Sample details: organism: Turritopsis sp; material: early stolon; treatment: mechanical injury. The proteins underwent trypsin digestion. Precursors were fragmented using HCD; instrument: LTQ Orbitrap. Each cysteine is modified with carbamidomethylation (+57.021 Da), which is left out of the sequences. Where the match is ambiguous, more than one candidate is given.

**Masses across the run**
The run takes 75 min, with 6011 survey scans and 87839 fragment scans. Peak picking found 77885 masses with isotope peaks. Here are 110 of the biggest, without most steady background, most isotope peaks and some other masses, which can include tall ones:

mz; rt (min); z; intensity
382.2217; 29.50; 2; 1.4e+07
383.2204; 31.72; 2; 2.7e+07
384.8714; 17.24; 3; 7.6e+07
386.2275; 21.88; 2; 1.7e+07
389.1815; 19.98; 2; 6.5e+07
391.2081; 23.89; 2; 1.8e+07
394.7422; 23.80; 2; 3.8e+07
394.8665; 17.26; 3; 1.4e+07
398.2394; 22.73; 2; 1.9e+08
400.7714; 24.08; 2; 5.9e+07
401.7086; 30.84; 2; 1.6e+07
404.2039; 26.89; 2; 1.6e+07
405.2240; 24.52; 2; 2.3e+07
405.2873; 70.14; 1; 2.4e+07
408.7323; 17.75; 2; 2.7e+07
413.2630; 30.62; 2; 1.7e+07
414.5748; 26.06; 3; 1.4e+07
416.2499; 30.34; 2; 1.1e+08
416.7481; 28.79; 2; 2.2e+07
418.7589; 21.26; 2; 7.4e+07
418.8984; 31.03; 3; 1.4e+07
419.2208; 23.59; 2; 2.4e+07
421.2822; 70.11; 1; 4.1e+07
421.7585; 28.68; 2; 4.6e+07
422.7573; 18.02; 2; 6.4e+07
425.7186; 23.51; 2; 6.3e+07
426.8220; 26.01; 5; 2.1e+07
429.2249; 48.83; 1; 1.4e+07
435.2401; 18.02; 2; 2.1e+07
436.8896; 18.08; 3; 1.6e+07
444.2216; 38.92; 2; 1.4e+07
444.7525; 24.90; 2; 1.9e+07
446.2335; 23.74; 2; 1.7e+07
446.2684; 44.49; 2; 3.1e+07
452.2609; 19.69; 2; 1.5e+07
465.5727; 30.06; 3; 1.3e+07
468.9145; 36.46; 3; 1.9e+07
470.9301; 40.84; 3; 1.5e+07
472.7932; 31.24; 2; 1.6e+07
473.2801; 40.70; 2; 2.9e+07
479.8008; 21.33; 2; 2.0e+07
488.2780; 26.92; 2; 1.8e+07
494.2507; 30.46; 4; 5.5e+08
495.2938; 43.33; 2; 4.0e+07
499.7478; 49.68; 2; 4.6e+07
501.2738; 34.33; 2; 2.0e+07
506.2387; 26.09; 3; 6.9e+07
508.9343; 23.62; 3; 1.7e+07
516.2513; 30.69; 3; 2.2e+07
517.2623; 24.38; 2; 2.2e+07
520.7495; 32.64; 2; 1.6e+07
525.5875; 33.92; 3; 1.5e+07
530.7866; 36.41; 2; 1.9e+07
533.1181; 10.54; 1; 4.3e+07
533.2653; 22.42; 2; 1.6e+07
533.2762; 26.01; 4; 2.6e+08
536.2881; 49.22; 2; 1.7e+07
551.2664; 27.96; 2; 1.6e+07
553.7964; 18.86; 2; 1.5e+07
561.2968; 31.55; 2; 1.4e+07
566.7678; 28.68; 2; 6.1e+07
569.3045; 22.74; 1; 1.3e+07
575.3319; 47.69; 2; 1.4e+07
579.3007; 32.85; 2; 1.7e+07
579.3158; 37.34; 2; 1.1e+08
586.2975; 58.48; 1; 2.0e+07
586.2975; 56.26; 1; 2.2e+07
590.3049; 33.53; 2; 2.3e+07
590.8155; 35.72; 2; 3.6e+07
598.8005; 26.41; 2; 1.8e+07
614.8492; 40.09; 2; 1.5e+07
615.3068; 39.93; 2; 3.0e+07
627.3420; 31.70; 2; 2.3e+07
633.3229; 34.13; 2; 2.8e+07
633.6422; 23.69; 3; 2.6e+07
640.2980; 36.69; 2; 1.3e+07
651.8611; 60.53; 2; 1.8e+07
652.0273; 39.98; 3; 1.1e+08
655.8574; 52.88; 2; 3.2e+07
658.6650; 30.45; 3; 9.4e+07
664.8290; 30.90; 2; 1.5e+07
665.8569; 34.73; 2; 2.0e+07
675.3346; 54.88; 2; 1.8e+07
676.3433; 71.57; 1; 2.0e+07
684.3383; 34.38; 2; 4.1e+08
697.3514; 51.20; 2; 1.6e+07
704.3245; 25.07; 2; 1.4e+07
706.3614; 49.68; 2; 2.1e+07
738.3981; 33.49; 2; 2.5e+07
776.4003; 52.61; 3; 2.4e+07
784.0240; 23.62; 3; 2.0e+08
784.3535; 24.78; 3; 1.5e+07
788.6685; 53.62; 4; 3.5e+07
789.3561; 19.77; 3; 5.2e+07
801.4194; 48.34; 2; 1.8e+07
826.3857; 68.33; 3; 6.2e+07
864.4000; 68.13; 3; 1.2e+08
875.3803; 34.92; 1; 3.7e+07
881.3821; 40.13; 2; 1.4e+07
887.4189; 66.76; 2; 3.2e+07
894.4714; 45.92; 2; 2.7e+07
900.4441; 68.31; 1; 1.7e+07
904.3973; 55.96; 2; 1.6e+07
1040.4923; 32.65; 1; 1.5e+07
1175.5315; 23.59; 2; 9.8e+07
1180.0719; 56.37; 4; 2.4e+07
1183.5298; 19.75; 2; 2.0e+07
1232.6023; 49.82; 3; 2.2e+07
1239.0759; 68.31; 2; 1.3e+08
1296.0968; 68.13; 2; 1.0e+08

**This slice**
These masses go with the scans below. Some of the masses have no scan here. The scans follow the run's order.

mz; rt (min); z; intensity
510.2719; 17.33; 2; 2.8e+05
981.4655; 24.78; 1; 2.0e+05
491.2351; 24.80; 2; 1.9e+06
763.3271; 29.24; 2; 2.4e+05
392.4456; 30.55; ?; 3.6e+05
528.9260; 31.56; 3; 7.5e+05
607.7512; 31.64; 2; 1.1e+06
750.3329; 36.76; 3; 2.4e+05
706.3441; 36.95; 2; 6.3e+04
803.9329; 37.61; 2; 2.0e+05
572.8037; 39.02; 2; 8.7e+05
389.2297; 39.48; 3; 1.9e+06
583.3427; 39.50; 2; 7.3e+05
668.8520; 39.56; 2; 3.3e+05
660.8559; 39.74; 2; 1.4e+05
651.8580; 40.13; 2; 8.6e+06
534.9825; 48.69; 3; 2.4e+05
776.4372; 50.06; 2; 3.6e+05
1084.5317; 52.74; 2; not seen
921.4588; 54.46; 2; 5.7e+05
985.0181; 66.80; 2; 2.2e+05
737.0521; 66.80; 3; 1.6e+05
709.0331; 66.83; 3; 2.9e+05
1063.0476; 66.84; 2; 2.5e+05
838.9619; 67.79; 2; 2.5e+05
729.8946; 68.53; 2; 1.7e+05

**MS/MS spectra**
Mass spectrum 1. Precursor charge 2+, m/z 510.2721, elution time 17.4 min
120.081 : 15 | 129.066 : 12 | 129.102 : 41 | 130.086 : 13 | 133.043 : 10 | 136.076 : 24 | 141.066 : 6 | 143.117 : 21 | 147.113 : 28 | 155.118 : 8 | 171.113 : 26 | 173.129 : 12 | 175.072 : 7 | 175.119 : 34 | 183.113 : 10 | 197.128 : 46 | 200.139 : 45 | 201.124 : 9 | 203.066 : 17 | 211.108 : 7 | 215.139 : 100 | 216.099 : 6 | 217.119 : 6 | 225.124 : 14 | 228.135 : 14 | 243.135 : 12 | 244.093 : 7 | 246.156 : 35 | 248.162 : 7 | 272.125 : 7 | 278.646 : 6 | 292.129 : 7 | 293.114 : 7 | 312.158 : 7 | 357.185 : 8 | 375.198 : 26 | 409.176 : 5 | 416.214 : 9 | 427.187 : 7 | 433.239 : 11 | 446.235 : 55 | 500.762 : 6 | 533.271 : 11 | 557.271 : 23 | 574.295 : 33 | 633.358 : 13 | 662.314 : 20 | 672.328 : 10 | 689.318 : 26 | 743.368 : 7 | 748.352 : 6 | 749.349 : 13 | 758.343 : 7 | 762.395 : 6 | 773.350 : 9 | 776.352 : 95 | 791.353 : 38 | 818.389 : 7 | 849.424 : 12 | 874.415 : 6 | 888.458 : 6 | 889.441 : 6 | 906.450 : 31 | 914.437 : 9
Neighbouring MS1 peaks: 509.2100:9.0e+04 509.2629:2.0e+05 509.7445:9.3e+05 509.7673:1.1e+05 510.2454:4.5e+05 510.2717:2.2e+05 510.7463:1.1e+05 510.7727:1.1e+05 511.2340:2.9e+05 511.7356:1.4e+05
Identified fragments: 129.102 y_1-H2O+, 906.450 y_9+, 147.113 y_1+, 171.113 b_2+, 143.117 a_2+, 130.086 y_1-NH3+, 633.358 y_6+, 849.424 y_8+, 433.239 y_4+, 416.214 y_4-NH3+, 248.162 y_2+, 762.395 y_7+
Rank 1: IGSETVANTK (firm, 99%)
Likely also present: ELSDQAEAR (2+, m/z 509.74): 175.119 y_1+, 243.135 b_2+, 246.156 y_2+, 375.198 y_3+, 446.235 y_4+, 574.295 y_5+, 689.318 y_6+, 776.352 y_7+, 889.441 y_8+

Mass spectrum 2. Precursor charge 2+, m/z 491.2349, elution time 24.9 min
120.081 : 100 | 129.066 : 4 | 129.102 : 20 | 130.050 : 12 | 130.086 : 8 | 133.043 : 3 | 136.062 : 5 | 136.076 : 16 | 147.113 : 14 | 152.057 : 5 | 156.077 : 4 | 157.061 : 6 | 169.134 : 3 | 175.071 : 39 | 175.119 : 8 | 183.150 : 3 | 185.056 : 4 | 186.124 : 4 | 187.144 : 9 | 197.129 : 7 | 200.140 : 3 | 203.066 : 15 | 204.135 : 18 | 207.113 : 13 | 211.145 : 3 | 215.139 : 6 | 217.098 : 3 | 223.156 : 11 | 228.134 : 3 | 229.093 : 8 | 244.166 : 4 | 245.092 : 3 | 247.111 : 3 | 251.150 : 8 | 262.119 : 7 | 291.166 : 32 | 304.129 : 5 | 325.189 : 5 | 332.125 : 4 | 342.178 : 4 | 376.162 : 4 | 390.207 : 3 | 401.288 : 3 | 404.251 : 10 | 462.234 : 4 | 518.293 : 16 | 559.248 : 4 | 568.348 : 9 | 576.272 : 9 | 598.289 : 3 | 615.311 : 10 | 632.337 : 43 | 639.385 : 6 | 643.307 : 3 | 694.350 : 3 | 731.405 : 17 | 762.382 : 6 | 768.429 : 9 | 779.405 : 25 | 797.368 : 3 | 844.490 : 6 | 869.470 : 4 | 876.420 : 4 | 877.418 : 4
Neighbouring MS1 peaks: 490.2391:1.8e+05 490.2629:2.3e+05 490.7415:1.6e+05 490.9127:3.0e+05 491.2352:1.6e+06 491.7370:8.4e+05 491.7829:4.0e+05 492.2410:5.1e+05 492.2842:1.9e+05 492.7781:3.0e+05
Identified fragments: 120.081 imm F, 632.337 y_6+, 175.071 a_2+, 291.166 y_3+, 779.405 y_7+, 129.102 y_1-H2O+, 204.135 y_2+, 518.293 y_5+, 203.066 b_2+, 147.113 y_1+, 615.311 y_6-NH3+, 404.251 y_4+, 130.086 y_1-NH3+, 229.093 internal NN, 262.119 internal FN, 762.382 y_7-NH3+, 376.162 internal FNN, 185.056 b_2-H2O+, 186.124 y_2-H2O+, 332.125 b_3-H2O+, 342.178 internal NNL, 390.207 y_7++, 228.134 internal NL, 200.140 internal NL-CO
Rank 1: DSFNNLSGK (firm, 99%)

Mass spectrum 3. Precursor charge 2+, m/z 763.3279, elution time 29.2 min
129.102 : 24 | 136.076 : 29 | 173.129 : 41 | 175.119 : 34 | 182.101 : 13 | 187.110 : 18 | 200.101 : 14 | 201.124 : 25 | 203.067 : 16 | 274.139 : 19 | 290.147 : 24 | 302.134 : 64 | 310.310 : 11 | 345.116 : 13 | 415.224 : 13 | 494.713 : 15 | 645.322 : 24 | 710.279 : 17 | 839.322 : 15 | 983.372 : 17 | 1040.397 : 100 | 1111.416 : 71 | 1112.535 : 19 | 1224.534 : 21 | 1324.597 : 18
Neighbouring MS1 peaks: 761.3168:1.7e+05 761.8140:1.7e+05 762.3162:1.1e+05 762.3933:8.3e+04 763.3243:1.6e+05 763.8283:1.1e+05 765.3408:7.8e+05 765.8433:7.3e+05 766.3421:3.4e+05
Identified fragments: 1040.397 y_10+, 302.134 b_3+, 175.119 y_1+, 290.147 y_2+, 1224.534 y_12+, 274.139 a_3+, 710.279 y_6+, 983.372 y_9+, 203.067 b_2+, 839.322 y_7+, 415.224 b_4+
Rank 1: SDVLAGGSEMSSDDR (firm, 99%)

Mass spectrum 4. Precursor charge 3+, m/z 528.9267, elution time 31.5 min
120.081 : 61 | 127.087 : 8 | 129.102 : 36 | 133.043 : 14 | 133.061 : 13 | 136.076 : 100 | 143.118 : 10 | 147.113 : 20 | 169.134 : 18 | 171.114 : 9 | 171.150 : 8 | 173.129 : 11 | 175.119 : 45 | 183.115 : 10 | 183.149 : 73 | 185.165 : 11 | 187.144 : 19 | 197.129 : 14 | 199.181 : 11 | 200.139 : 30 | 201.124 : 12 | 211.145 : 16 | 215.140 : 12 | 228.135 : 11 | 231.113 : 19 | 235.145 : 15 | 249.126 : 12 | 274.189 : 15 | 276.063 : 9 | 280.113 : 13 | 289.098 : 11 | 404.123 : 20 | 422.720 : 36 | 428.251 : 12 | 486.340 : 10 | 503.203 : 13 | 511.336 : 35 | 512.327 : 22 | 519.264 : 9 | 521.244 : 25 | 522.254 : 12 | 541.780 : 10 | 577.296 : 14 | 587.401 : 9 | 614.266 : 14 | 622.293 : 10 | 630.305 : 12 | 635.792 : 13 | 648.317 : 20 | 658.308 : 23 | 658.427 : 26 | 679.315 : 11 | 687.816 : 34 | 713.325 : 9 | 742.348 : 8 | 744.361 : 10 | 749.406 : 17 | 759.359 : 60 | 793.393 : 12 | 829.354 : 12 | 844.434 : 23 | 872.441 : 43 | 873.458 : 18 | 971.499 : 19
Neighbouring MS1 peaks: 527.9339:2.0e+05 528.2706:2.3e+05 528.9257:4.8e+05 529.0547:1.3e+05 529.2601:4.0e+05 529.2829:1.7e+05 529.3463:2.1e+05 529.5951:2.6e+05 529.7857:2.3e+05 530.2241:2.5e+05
Identified fragments: 183.149 a_2+, 759.359 y_6+, 175.119 y_1+, 872.441 y_7+, 687.816 y_11++, 521.244 y_4+, 658.308 y_5+, 404.123 internal DCQ, 971.499 y_8+, 211.145 b_2+, 133.043 imm C(cam), 614.266 b_5+, 630.305 y_10++, 679.315 y_11-NH3++, 541.780 y_9-NH3++, 744.361 y_12++, 713.325 b_6+
Rank 1: PIDCQVITHSMQR (firm, 99%)

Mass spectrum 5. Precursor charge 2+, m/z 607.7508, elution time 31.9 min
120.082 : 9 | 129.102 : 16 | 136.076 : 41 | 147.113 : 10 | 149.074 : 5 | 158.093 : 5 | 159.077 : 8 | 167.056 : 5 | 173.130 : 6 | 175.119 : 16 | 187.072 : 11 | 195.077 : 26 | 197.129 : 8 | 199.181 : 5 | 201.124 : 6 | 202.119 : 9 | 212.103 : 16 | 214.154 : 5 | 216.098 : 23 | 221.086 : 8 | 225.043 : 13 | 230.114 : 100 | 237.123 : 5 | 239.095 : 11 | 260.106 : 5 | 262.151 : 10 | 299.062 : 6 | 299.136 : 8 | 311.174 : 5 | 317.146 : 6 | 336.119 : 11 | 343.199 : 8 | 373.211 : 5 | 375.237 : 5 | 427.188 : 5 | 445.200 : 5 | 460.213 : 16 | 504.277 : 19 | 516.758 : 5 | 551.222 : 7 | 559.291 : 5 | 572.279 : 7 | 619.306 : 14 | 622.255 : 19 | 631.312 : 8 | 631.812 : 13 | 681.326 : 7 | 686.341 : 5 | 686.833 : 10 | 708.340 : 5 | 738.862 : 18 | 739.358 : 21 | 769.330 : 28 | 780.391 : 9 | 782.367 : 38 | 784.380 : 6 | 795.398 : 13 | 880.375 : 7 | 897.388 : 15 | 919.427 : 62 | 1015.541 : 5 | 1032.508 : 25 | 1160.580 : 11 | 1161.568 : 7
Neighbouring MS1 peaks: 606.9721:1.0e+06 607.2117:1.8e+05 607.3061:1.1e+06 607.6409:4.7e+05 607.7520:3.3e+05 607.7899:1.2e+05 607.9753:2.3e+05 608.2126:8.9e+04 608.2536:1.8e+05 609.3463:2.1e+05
Identified fragments: 769.330 y_6+, 622.255 y_5+, 175.119 y_1+, 897.388 y_7+, 187.072 b_2+, 262.151 y_2+, 120.082 imm F, 159.077 a_2+, 551.222 y_4+, 158.093 y_1-NH3+
Rank 1: DAMQFACESR (firm, 99%)

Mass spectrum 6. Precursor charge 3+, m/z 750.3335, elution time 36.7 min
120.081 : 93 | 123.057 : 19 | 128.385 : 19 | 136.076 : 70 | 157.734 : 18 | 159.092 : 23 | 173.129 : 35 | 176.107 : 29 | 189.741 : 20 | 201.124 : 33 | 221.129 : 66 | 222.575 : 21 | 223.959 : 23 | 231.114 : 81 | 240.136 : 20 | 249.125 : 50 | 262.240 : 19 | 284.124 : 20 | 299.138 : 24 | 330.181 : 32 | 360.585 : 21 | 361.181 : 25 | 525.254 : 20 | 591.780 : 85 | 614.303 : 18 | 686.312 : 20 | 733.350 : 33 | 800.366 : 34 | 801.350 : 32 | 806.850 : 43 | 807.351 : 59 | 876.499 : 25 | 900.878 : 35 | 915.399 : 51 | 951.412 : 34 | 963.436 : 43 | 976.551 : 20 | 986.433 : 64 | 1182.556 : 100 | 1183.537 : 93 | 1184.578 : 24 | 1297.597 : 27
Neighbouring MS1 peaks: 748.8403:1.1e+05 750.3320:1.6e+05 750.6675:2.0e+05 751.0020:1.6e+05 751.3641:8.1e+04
Identified fragments: 1182.556 y_11+, 120.081 imm F, 591.780 y_11++, 231.114 b_2-H2O+, 221.129 a_2+, 986.433 y_9+, 807.351 y_15++ isotope, 915.399 y_8+, 249.125 b_2+, 806.850 y_15++, 173.129 internal TV-CO, 900.878 y_17++, 951.412 y_18++, 800.366 y_7+, 201.124 internal TV, 330.181 b_3-H2O+, 1297.597 y_12+, 361.181 y_3+, 686.312 y_6+
Rank 1: FTVTGMGEEDPVADNSTHEGR (firm, 99%)

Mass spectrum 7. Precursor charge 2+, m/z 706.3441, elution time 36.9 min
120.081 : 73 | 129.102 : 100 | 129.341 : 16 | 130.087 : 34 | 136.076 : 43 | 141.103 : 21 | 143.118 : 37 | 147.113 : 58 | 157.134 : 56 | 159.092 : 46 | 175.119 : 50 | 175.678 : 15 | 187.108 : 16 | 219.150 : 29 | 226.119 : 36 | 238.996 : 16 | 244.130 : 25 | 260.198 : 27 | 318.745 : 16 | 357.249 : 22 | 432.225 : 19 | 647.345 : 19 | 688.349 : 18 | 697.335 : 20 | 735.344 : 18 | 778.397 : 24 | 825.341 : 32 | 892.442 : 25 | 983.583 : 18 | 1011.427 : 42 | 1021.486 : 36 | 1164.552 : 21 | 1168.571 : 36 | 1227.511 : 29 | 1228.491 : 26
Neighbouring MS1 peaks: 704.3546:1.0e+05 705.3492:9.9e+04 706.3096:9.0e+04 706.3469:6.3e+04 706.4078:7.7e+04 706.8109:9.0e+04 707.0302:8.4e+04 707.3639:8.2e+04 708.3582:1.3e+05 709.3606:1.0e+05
Identified fragments: 129.102 y_1-H2O+, 120.081 imm F, 147.113 y_1+, 226.119 b_2-H2O+, 1021.486 y_9+, 130.087 y_1-NH3+, 260.198 y_2+, 892.442 y_8+, 244.130 b_2+, 778.397 y_7+, 697.335 parent-H2O++
Rank 1: DKFENMGAQMLK (firm, 99%)

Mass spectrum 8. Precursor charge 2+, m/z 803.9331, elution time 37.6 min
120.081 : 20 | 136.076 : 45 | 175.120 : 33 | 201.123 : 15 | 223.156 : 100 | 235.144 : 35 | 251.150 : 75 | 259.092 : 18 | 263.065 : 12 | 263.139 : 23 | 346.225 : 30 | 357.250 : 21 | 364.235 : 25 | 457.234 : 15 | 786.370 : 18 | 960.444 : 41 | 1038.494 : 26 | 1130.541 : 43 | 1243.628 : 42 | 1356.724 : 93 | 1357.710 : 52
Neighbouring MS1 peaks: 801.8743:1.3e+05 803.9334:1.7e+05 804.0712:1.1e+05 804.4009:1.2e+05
Identified fragments: 223.156 a_2+, 1356.724 y_13+, 251.150 b_2+, 1130.541 y_11+, 1243.628 y_12+, 175.120 y_1+, 346.225 b_3-H2O+, 364.235 b_3+, 201.123 internal IS
Rank 1: LHILS(-h2o)VMDQAISAAR (speculative, 15%); or LHILSVMDQAIS(-h2o)AAR (speculative, 15%); or LHILSVMD(-h2o)QAISAAR (speculative, 10%)

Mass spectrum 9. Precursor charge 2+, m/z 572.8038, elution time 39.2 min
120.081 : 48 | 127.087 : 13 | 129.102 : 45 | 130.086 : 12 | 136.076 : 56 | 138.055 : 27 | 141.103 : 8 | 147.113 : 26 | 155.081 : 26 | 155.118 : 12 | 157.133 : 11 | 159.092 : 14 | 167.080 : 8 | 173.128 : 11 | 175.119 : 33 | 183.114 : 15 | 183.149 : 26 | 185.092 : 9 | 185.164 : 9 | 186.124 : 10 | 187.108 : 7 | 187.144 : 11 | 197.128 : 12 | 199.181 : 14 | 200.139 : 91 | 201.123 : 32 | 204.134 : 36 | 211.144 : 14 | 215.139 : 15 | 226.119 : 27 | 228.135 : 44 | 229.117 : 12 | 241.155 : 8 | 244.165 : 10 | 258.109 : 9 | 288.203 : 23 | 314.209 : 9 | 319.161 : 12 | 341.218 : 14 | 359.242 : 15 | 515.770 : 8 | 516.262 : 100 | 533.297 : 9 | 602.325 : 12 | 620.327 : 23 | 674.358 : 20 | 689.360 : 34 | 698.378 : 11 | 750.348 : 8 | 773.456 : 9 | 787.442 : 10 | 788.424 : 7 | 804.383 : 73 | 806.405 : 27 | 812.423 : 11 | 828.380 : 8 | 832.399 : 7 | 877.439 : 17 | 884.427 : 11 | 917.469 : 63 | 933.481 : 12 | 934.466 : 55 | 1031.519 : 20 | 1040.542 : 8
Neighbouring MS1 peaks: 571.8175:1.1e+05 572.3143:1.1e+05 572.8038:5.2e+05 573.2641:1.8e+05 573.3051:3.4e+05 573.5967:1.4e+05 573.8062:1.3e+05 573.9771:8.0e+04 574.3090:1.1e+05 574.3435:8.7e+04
Identified fragments: 516.262 y_10++, 934.466 y_9+, 129.102 y_1-H2O+, 204.134 y_2+, 226.119 internal PGA, 806.405 y_7+, 183.149 a_2+, 147.113 y_1+, 620.327 y_6+, 1031.519 y_10+, 877.439 y_8+, 159.092 imm W, 211.144 b_2+, 130.086 y_1-NH3+, 319.161 y_3+, 186.124 y_2-H2O+, 533.297 y_5+, 187.108 y_2-NH3+
Rank 1: LPGAWSTIDGK (firm, 99%)

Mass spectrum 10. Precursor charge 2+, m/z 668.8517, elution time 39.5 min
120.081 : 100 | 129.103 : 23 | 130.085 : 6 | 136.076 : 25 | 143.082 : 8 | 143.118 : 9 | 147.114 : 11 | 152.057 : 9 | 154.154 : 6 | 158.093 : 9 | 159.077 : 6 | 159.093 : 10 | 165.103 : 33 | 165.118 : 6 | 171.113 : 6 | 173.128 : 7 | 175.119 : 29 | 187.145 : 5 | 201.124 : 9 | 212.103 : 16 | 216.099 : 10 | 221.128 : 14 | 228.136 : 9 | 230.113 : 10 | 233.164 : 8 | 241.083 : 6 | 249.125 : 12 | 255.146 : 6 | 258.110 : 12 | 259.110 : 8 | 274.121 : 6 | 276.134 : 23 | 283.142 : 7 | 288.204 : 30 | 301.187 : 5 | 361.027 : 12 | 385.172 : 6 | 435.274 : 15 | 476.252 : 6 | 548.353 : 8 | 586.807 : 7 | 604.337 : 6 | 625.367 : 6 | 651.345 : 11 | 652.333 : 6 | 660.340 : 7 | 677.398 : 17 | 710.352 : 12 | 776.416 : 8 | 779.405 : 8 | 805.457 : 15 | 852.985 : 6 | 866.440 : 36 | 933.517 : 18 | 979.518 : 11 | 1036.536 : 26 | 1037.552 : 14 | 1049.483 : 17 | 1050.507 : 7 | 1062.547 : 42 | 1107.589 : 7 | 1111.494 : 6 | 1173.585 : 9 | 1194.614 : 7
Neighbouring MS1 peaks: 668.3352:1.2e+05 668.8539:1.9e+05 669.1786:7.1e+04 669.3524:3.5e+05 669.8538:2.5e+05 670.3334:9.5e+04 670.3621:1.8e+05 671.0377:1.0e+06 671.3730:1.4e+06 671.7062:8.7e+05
Identified fragments: 120.081 imm F, 866.440 y_7+, 175.119 y_1+, 1036.536 y_9+, 212.103 b_3-H2O+, 979.518 y_8+, 651.345 y_5+, 230.113 b_3+, 216.099 internal SAG, 158.093 y_1-NH3+, 143.082 b_2+, 779.405 y_6+, 1107.589 y_10+, 283.142 b_4-H2O+, 660.340 parent-NH3++, 1194.614 y_11+, 476.252 internal QSLF
Rank 1: AASAGLSQSLFER (firm, 99%)

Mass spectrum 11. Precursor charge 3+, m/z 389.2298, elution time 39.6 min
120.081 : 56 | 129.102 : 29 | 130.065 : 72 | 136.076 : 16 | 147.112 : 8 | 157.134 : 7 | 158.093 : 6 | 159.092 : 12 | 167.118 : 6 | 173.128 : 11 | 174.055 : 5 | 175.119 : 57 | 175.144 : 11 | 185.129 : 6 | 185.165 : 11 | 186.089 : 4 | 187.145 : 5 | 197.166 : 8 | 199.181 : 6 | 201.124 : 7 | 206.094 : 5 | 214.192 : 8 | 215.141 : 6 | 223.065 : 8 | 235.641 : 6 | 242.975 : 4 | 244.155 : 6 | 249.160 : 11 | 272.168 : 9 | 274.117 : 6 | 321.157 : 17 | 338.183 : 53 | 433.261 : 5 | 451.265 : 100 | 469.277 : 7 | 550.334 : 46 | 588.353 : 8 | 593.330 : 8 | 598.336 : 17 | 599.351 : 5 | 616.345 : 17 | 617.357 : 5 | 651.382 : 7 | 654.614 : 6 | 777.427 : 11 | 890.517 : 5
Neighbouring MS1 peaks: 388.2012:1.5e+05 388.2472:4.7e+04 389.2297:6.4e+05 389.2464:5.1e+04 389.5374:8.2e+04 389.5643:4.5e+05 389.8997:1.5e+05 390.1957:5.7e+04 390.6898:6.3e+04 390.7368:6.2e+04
Identified fragments: 451.265 y_3+, 175.119 y_1+, 338.183 y_2+, 550.334 y_4+, 321.157 y_2-NH3+, 598.336 b_5-H2O+, 616.345 b_5+, 136.076 imm Y, 159.092 imm W, 173.128 internal IS-CO, 588.353 a_5+, 214.192 a_2+, 651.382 y_5+, 201.124 internal IS, 158.093 y_1-NH3+, 274.117 internal SW
Rank 1: KISWTVLYR (firm, 99%)

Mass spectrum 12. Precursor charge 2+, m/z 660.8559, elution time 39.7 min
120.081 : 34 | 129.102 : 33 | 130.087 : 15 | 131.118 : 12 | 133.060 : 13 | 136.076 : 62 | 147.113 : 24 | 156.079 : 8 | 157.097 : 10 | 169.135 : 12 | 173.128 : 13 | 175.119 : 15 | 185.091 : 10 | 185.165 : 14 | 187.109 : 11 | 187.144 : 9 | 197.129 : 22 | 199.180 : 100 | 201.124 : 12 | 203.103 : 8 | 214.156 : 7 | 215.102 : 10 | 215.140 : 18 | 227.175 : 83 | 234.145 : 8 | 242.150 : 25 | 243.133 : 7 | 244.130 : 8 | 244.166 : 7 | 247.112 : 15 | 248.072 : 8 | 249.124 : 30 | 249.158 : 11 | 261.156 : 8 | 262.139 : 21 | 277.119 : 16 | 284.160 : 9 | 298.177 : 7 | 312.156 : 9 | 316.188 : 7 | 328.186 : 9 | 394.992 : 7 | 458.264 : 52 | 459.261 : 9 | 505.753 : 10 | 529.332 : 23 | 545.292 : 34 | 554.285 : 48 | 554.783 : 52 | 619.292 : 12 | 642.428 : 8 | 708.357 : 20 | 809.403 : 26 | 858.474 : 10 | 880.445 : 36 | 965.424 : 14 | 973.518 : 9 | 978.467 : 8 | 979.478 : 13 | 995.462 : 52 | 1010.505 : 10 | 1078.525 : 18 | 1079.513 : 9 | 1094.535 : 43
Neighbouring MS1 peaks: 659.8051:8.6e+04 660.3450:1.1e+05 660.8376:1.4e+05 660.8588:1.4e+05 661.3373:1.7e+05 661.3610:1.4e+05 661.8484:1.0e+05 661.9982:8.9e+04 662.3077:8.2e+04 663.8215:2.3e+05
Identified fragments: 199.180 a_2+, 227.175 b_2+, 136.076 imm Y, 458.264 y_4+, 995.462 y_9+, 1094.535 y_10+, 880.445 y_8+, 545.292 y_5+, 129.102 y_1-H2O+, 809.403 y_7+, 147.113 y_1+, 197.129 internal PV, 262.139 y_2+, 708.357 y_6+, 130.087 y_1-NH3+, 169.135 internal PV-CO, 187.109 internal VD-CO, 157.097 internal SP-CO, 185.091 internal SP, 215.102 internal VD, 312.156 internal PVD, 284.160 internal SPV, 328.186 internal LVD, 244.130 y_2-H2O+
Rank 1: LLVDATYSPVDK (firm, 99%)

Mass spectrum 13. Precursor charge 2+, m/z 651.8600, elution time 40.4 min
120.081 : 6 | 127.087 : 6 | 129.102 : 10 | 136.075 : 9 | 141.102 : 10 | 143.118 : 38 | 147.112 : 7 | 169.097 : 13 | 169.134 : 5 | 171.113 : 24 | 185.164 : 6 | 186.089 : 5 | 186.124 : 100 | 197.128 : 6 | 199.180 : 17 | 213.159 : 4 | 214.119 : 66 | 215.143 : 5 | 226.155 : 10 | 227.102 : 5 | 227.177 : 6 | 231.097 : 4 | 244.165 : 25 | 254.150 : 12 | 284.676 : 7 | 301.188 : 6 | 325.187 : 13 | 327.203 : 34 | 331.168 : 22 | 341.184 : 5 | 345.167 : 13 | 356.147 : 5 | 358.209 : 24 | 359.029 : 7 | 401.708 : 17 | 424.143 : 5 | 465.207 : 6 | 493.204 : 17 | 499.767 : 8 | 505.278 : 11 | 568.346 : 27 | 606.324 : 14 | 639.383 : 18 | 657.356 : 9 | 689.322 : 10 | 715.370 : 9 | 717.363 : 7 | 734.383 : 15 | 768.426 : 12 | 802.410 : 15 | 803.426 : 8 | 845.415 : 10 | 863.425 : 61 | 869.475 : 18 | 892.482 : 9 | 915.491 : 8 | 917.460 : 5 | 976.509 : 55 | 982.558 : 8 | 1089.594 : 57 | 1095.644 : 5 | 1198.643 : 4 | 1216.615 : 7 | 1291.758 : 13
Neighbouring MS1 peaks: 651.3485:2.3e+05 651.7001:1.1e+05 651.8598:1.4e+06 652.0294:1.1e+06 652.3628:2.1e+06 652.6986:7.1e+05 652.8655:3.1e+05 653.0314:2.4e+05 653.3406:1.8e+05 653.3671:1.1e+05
Identified fragments: no assignments
Rank 1: none found

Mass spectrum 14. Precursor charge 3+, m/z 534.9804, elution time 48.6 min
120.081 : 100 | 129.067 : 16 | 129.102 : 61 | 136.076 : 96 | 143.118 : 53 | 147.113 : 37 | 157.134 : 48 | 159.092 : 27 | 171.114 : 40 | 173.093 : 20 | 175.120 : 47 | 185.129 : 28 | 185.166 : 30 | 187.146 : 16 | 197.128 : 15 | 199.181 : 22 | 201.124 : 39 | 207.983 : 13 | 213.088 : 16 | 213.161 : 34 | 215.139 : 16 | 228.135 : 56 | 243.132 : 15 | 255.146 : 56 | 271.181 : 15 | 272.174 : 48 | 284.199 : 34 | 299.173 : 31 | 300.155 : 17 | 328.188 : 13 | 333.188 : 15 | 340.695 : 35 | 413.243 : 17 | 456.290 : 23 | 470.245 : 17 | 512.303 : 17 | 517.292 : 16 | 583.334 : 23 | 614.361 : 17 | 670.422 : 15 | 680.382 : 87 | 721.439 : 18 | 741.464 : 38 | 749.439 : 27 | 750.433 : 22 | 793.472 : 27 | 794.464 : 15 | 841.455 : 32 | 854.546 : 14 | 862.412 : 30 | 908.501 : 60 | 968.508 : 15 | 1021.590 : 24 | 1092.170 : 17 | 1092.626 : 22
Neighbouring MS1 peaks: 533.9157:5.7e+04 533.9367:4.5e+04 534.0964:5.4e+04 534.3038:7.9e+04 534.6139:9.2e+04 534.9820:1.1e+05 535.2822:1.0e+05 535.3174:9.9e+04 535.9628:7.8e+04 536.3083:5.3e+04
Identified fragments: 680.382 y_6+, 908.501 y_8+, 228.135 b_3+, 175.120 y_1+, 340.695 y_6++, 284.199 internal AVI, 299.173 b_4+, 793.472 y_7+, 1021.590 y_9+, 583.334 y_5+, 1092.626 y_10+, 413.243 internal IAID, 300.155 internal AID, 470.245 y_4+, 129.067 b_2+, 271.181 a_4+, 333.188 y_3+
Rank 1: AGVAVIAIDLPIHGTR (firm, 99%)

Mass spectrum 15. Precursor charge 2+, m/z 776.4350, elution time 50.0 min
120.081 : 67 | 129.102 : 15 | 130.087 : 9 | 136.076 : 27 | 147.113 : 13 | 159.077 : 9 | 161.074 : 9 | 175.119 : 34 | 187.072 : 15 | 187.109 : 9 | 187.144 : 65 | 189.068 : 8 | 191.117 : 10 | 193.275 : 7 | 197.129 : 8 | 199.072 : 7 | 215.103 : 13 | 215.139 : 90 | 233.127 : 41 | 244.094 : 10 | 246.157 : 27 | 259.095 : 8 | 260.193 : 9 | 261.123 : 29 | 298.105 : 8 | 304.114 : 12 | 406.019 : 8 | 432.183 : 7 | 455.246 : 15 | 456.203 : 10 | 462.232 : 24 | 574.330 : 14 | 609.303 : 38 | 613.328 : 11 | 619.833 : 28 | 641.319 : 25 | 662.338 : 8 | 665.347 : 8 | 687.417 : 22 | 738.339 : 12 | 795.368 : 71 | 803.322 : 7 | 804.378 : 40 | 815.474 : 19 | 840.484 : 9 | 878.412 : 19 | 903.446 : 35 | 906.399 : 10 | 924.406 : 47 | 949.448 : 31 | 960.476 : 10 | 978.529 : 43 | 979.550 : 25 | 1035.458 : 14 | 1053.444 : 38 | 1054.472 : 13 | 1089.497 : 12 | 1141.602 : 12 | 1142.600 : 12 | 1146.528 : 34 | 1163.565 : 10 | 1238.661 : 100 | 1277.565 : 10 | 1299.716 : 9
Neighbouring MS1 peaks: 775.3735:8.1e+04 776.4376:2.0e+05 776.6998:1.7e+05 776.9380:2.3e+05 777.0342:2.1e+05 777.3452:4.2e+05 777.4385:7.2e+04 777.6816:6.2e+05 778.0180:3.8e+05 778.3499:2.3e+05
Identified fragments: 1238.661 y_10+, 215.139 b_2+, 187.144 a_2+, 978.529 b_8+, 175.119 y_1+, 619.833 y_10++, 136.076 imm Y, 687.417 y_6+, 815.474 y_7+, 574.330 b_5+, 1142.600 y_9+ isotope, 1141.602 y_9+, 197.129 b_2-H2O+
Rank 1: TLVPYYQLTQAVR (firm, 99%)

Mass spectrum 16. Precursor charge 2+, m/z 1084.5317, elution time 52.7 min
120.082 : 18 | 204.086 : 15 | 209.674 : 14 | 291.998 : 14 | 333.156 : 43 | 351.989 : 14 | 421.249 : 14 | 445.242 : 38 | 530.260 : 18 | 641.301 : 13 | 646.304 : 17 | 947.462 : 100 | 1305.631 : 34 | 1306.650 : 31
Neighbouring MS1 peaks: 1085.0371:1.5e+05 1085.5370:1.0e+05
Identified fragments: 947.462 y_9+, 333.156 b_3+, 445.242 y_4+, 1305.631 y_13+, 120.082 imm F, 530.260 b_5-NH3+
Rank 1: QGFLTCGVSTGLPGFSNPNSK (tentative, 45%); or QGFITCGVSTGLPGFSNPNSK (tentative, 45%)

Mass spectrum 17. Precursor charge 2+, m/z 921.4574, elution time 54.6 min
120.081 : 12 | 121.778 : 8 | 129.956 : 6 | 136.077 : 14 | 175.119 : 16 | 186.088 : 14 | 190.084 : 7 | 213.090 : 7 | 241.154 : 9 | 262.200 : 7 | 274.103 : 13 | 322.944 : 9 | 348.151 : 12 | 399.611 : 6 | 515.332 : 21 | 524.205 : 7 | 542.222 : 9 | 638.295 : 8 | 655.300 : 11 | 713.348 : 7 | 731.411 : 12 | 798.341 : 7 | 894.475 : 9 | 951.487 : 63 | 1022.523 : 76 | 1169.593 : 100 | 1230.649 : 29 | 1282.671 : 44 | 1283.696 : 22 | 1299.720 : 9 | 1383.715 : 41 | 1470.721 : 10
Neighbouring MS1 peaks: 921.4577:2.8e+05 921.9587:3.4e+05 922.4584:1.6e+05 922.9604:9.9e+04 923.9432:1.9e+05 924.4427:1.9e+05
Identified fragments: 1169.593 y_10+, 1022.523 y_9+, 951.487 y_8+, 1282.671 y_11+, 1383.715 y_12+, 515.332 y_4+, 175.119 y_1+, 136.077 imm Y, 186.088 internal GQ, 274.103 b_3+, 120.081 imm F, 731.411 y_6+, 655.300 b_7-H2O+, 894.475 y_7+, 542.222 b_6-H2O+
Rank 1: SADGQTLFAGYTDNLIR (firm, 99%)

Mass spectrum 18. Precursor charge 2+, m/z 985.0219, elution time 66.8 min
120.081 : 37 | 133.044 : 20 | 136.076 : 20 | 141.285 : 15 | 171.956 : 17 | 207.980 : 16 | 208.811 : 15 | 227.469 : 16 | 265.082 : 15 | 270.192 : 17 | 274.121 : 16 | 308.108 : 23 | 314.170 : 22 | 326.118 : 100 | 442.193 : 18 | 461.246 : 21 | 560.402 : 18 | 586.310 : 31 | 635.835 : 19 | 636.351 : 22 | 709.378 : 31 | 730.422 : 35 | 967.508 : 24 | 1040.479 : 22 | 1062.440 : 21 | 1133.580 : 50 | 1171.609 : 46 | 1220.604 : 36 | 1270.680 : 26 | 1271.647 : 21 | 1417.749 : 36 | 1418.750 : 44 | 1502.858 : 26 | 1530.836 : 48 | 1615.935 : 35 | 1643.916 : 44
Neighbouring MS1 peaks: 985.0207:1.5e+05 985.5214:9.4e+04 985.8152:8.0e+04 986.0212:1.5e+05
Identified fragments: 326.118 y_2+, 1530.836 b_13+, 1171.609 b_10+, 1418.750 b_12+ isotope, 1643.916 b_14+, 120.081 imm F, 1417.749 b_12+, 730.422 b_6+, 586.310 b_10++, 709.378 b_12++, 1270.680 b_11+, 308.108 y_2-H2O+, 136.076 imm Y, 133.044 imm C(cam), 442.193 internal PQTD, 270.192 b_2+, 274.121 internal IC
Rank 1: LRPLSYPQTDVFLICF (good, 90%)

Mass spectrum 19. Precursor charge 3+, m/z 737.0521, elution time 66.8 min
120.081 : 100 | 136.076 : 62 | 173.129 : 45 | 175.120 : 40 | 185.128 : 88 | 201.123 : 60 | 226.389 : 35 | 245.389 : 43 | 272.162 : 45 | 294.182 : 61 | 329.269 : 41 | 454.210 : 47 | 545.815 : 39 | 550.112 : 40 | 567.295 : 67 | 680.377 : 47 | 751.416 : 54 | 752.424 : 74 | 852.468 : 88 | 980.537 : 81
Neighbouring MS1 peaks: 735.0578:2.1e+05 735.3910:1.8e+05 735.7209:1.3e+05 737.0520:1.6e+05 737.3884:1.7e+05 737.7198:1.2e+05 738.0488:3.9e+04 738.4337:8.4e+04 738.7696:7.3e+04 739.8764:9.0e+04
Identified fragments: 120.081 imm F, 185.128 b_2+, 852.468 y_7+, 980.537 y_8+, 567.295 y_4+, 294.182 y_2+, 201.123 internal SL, 751.416 y_6+, 454.210 y_3+, 680.377 y_5+, 173.129 internal SL-CO, 272.162 b_3+
Rank 1: LASLSELDEGTLQTALLCFK (good, 90%)

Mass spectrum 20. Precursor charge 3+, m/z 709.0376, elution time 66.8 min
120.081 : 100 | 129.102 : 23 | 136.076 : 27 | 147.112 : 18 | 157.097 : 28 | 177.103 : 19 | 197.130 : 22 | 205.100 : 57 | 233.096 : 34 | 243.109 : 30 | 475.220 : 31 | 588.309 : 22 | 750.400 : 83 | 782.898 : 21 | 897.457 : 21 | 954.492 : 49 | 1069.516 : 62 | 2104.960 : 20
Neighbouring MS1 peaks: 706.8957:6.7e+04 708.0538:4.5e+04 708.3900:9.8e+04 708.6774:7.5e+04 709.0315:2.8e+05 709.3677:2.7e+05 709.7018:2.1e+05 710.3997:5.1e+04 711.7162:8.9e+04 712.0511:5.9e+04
Identified fragments: 120.081 imm F, 750.400 y_7+, 1069.516 y_10+, 205.100 a_2+, 954.492 y_9+, 233.096 b_2+, 475.220 b_4+, 243.109 internal NQ, 129.102 y_1-H2O+, 588.309 b_5+, 897.457 y_8+, 147.112 y_1+
Rank 1: TMLELLNQLDGFSSTSQIK (good, 90%)

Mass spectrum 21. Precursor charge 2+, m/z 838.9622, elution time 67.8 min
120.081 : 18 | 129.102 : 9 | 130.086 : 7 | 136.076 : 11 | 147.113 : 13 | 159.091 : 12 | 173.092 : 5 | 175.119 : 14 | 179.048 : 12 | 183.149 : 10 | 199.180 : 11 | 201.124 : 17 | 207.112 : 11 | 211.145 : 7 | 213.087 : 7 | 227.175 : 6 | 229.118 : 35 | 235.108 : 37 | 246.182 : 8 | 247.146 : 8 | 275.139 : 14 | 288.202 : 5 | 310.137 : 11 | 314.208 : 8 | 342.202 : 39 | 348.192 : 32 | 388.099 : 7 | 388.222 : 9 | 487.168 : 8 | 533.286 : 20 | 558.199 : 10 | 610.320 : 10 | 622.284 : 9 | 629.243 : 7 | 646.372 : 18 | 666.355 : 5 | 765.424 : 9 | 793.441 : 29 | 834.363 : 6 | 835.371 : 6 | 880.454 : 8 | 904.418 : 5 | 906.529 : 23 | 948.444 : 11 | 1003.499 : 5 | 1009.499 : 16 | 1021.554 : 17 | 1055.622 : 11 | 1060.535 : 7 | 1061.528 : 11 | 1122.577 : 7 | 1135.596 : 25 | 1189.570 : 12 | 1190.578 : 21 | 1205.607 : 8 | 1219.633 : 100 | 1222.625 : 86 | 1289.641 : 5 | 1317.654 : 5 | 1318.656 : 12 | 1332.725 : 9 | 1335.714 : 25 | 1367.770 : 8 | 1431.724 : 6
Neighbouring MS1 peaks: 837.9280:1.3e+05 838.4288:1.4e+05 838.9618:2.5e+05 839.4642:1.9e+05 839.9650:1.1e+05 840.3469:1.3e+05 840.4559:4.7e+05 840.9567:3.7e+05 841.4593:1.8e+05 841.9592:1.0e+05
Identified fragments: 342.202 b_3+, 229.118 b_2+, 793.441 y_6+, 1335.714 y_11+, 906.529 y_7+, 533.286 y_4+, 646.372 y_5+, 120.081 imm F, 201.124 a_2+, 175.119 y_1+, 314.208 a_3+, 288.202 y_2+
Rank 1: LDLVSNELFINMLR (tentative, 50%); or LDVLSNELFINMLR (speculative, 20%)

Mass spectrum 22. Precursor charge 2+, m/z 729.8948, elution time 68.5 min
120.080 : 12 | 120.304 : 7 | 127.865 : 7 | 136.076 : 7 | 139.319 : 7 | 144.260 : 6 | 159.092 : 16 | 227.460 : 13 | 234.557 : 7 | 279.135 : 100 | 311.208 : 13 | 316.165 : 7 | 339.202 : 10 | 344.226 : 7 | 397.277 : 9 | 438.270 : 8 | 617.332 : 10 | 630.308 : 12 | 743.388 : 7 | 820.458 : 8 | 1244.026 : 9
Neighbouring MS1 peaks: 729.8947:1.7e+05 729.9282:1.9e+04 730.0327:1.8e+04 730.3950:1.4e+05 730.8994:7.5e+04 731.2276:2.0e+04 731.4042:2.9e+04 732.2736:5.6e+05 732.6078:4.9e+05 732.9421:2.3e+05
Identified fragments: 279.135 y_2+, 159.092 imm W, 630.308 b_5+, 339.202 internal PAGL, 617.332 y_6+, 438.270 internal QIVP, 743.388 b_6+, 316.165 b_3+, 136.076 imm Y
Rank 1: AMLWQIVPAGLPY (good, 90%)

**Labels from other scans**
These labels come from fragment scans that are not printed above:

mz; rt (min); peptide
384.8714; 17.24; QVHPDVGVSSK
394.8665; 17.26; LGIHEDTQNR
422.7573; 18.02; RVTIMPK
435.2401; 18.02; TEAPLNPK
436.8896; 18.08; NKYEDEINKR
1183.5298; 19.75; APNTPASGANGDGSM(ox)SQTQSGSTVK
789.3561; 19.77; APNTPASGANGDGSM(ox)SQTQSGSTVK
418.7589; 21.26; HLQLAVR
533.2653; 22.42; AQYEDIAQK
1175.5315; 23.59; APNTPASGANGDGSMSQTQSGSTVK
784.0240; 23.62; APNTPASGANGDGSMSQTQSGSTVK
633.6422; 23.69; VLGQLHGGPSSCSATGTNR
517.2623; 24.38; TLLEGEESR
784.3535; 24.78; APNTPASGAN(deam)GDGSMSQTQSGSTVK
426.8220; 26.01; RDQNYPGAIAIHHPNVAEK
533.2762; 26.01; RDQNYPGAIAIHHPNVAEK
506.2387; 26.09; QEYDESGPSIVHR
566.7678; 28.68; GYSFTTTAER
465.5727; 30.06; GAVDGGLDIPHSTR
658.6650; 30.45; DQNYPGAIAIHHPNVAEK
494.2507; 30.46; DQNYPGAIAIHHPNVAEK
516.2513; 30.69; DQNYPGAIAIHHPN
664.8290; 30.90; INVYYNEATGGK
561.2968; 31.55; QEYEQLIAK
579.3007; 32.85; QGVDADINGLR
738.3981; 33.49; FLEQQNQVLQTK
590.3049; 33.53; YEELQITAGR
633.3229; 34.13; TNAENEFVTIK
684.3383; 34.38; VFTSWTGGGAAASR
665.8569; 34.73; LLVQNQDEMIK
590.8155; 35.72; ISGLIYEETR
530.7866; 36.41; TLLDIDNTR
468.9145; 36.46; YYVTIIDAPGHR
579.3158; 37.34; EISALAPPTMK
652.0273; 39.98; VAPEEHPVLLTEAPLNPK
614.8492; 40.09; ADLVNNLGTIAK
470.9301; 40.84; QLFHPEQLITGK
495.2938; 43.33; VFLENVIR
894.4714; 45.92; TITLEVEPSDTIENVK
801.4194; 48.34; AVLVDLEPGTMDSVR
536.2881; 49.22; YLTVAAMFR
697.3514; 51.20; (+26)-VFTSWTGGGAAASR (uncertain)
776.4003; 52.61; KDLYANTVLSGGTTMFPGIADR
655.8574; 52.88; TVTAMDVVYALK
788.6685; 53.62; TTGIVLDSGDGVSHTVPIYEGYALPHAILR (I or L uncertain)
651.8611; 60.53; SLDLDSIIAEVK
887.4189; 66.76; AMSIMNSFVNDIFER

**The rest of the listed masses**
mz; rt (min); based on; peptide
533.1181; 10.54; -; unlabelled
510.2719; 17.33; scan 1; IGSETVANTK
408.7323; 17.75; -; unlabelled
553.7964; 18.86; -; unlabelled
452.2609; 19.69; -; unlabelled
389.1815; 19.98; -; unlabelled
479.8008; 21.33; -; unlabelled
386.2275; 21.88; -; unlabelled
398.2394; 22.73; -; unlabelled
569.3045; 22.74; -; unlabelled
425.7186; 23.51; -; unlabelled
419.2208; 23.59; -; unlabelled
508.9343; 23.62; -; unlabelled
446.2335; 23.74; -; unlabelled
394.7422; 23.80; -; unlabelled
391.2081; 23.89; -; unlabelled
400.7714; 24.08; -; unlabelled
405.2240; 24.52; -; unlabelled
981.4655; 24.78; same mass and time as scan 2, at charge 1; DSFNNLSGK
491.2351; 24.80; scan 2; DSFNNLSGK
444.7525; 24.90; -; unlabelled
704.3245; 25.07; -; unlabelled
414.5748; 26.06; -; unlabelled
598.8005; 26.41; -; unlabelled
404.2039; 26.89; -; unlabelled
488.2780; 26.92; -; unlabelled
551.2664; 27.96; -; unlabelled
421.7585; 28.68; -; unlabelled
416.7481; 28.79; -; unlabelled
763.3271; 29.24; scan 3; SDVLAGGSEMSSDDR
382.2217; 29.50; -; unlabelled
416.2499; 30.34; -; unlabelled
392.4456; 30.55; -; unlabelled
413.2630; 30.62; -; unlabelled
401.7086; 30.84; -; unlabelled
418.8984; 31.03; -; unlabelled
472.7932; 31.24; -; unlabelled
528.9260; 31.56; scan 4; PIDCQVITHSMQR
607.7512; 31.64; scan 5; DAMQFACESR
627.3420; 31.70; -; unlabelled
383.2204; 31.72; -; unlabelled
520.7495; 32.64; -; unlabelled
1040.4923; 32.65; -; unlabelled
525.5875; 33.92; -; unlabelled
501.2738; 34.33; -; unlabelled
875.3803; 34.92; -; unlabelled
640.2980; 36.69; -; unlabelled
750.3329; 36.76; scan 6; FTVTGMGEEDPVADNSTHEGR
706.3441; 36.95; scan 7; DKFENMGAQMLK
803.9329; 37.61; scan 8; LHILS(-h2o)VMDQAISAAR (only a guess)
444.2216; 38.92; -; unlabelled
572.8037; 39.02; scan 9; LPGAWSTIDGK
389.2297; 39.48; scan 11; KISWTVLYR
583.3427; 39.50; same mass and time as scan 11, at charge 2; KISWTVLYR
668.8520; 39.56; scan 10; AASAGLSQSLFER
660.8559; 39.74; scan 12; LLVDATYSPVDK
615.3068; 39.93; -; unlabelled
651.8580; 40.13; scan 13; unlabelled
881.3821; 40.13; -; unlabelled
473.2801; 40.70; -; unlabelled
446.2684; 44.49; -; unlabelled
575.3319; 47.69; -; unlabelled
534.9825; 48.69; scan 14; AGVAVIAIDLPIHGTR
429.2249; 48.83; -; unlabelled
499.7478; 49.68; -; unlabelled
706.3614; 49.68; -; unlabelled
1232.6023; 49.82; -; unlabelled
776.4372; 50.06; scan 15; TLVPYYQLTQAVR
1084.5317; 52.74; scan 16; QGFLTCGVSTGLPGFSNPNSK (I or L uncertain)
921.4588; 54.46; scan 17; SADGQTLFAGYTDNLIR
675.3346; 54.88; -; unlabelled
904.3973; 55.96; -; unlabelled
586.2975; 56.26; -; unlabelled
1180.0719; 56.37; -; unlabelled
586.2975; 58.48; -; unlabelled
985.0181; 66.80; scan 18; LRPLSYPQTDVFLICF
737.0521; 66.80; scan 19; LASLSELDEGTLQTALLCFK
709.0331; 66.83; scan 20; TMLELLNQLDGFSSTSQIK
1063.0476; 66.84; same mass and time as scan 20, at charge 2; TMLELLNQLDGFSSTSQIK
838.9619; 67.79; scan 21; LDLVSNELFINMLR (uncertain)
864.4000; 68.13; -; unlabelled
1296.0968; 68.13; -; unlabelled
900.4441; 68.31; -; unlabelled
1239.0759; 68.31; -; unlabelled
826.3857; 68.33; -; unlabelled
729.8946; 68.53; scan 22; AMLWQIVPAGLPY
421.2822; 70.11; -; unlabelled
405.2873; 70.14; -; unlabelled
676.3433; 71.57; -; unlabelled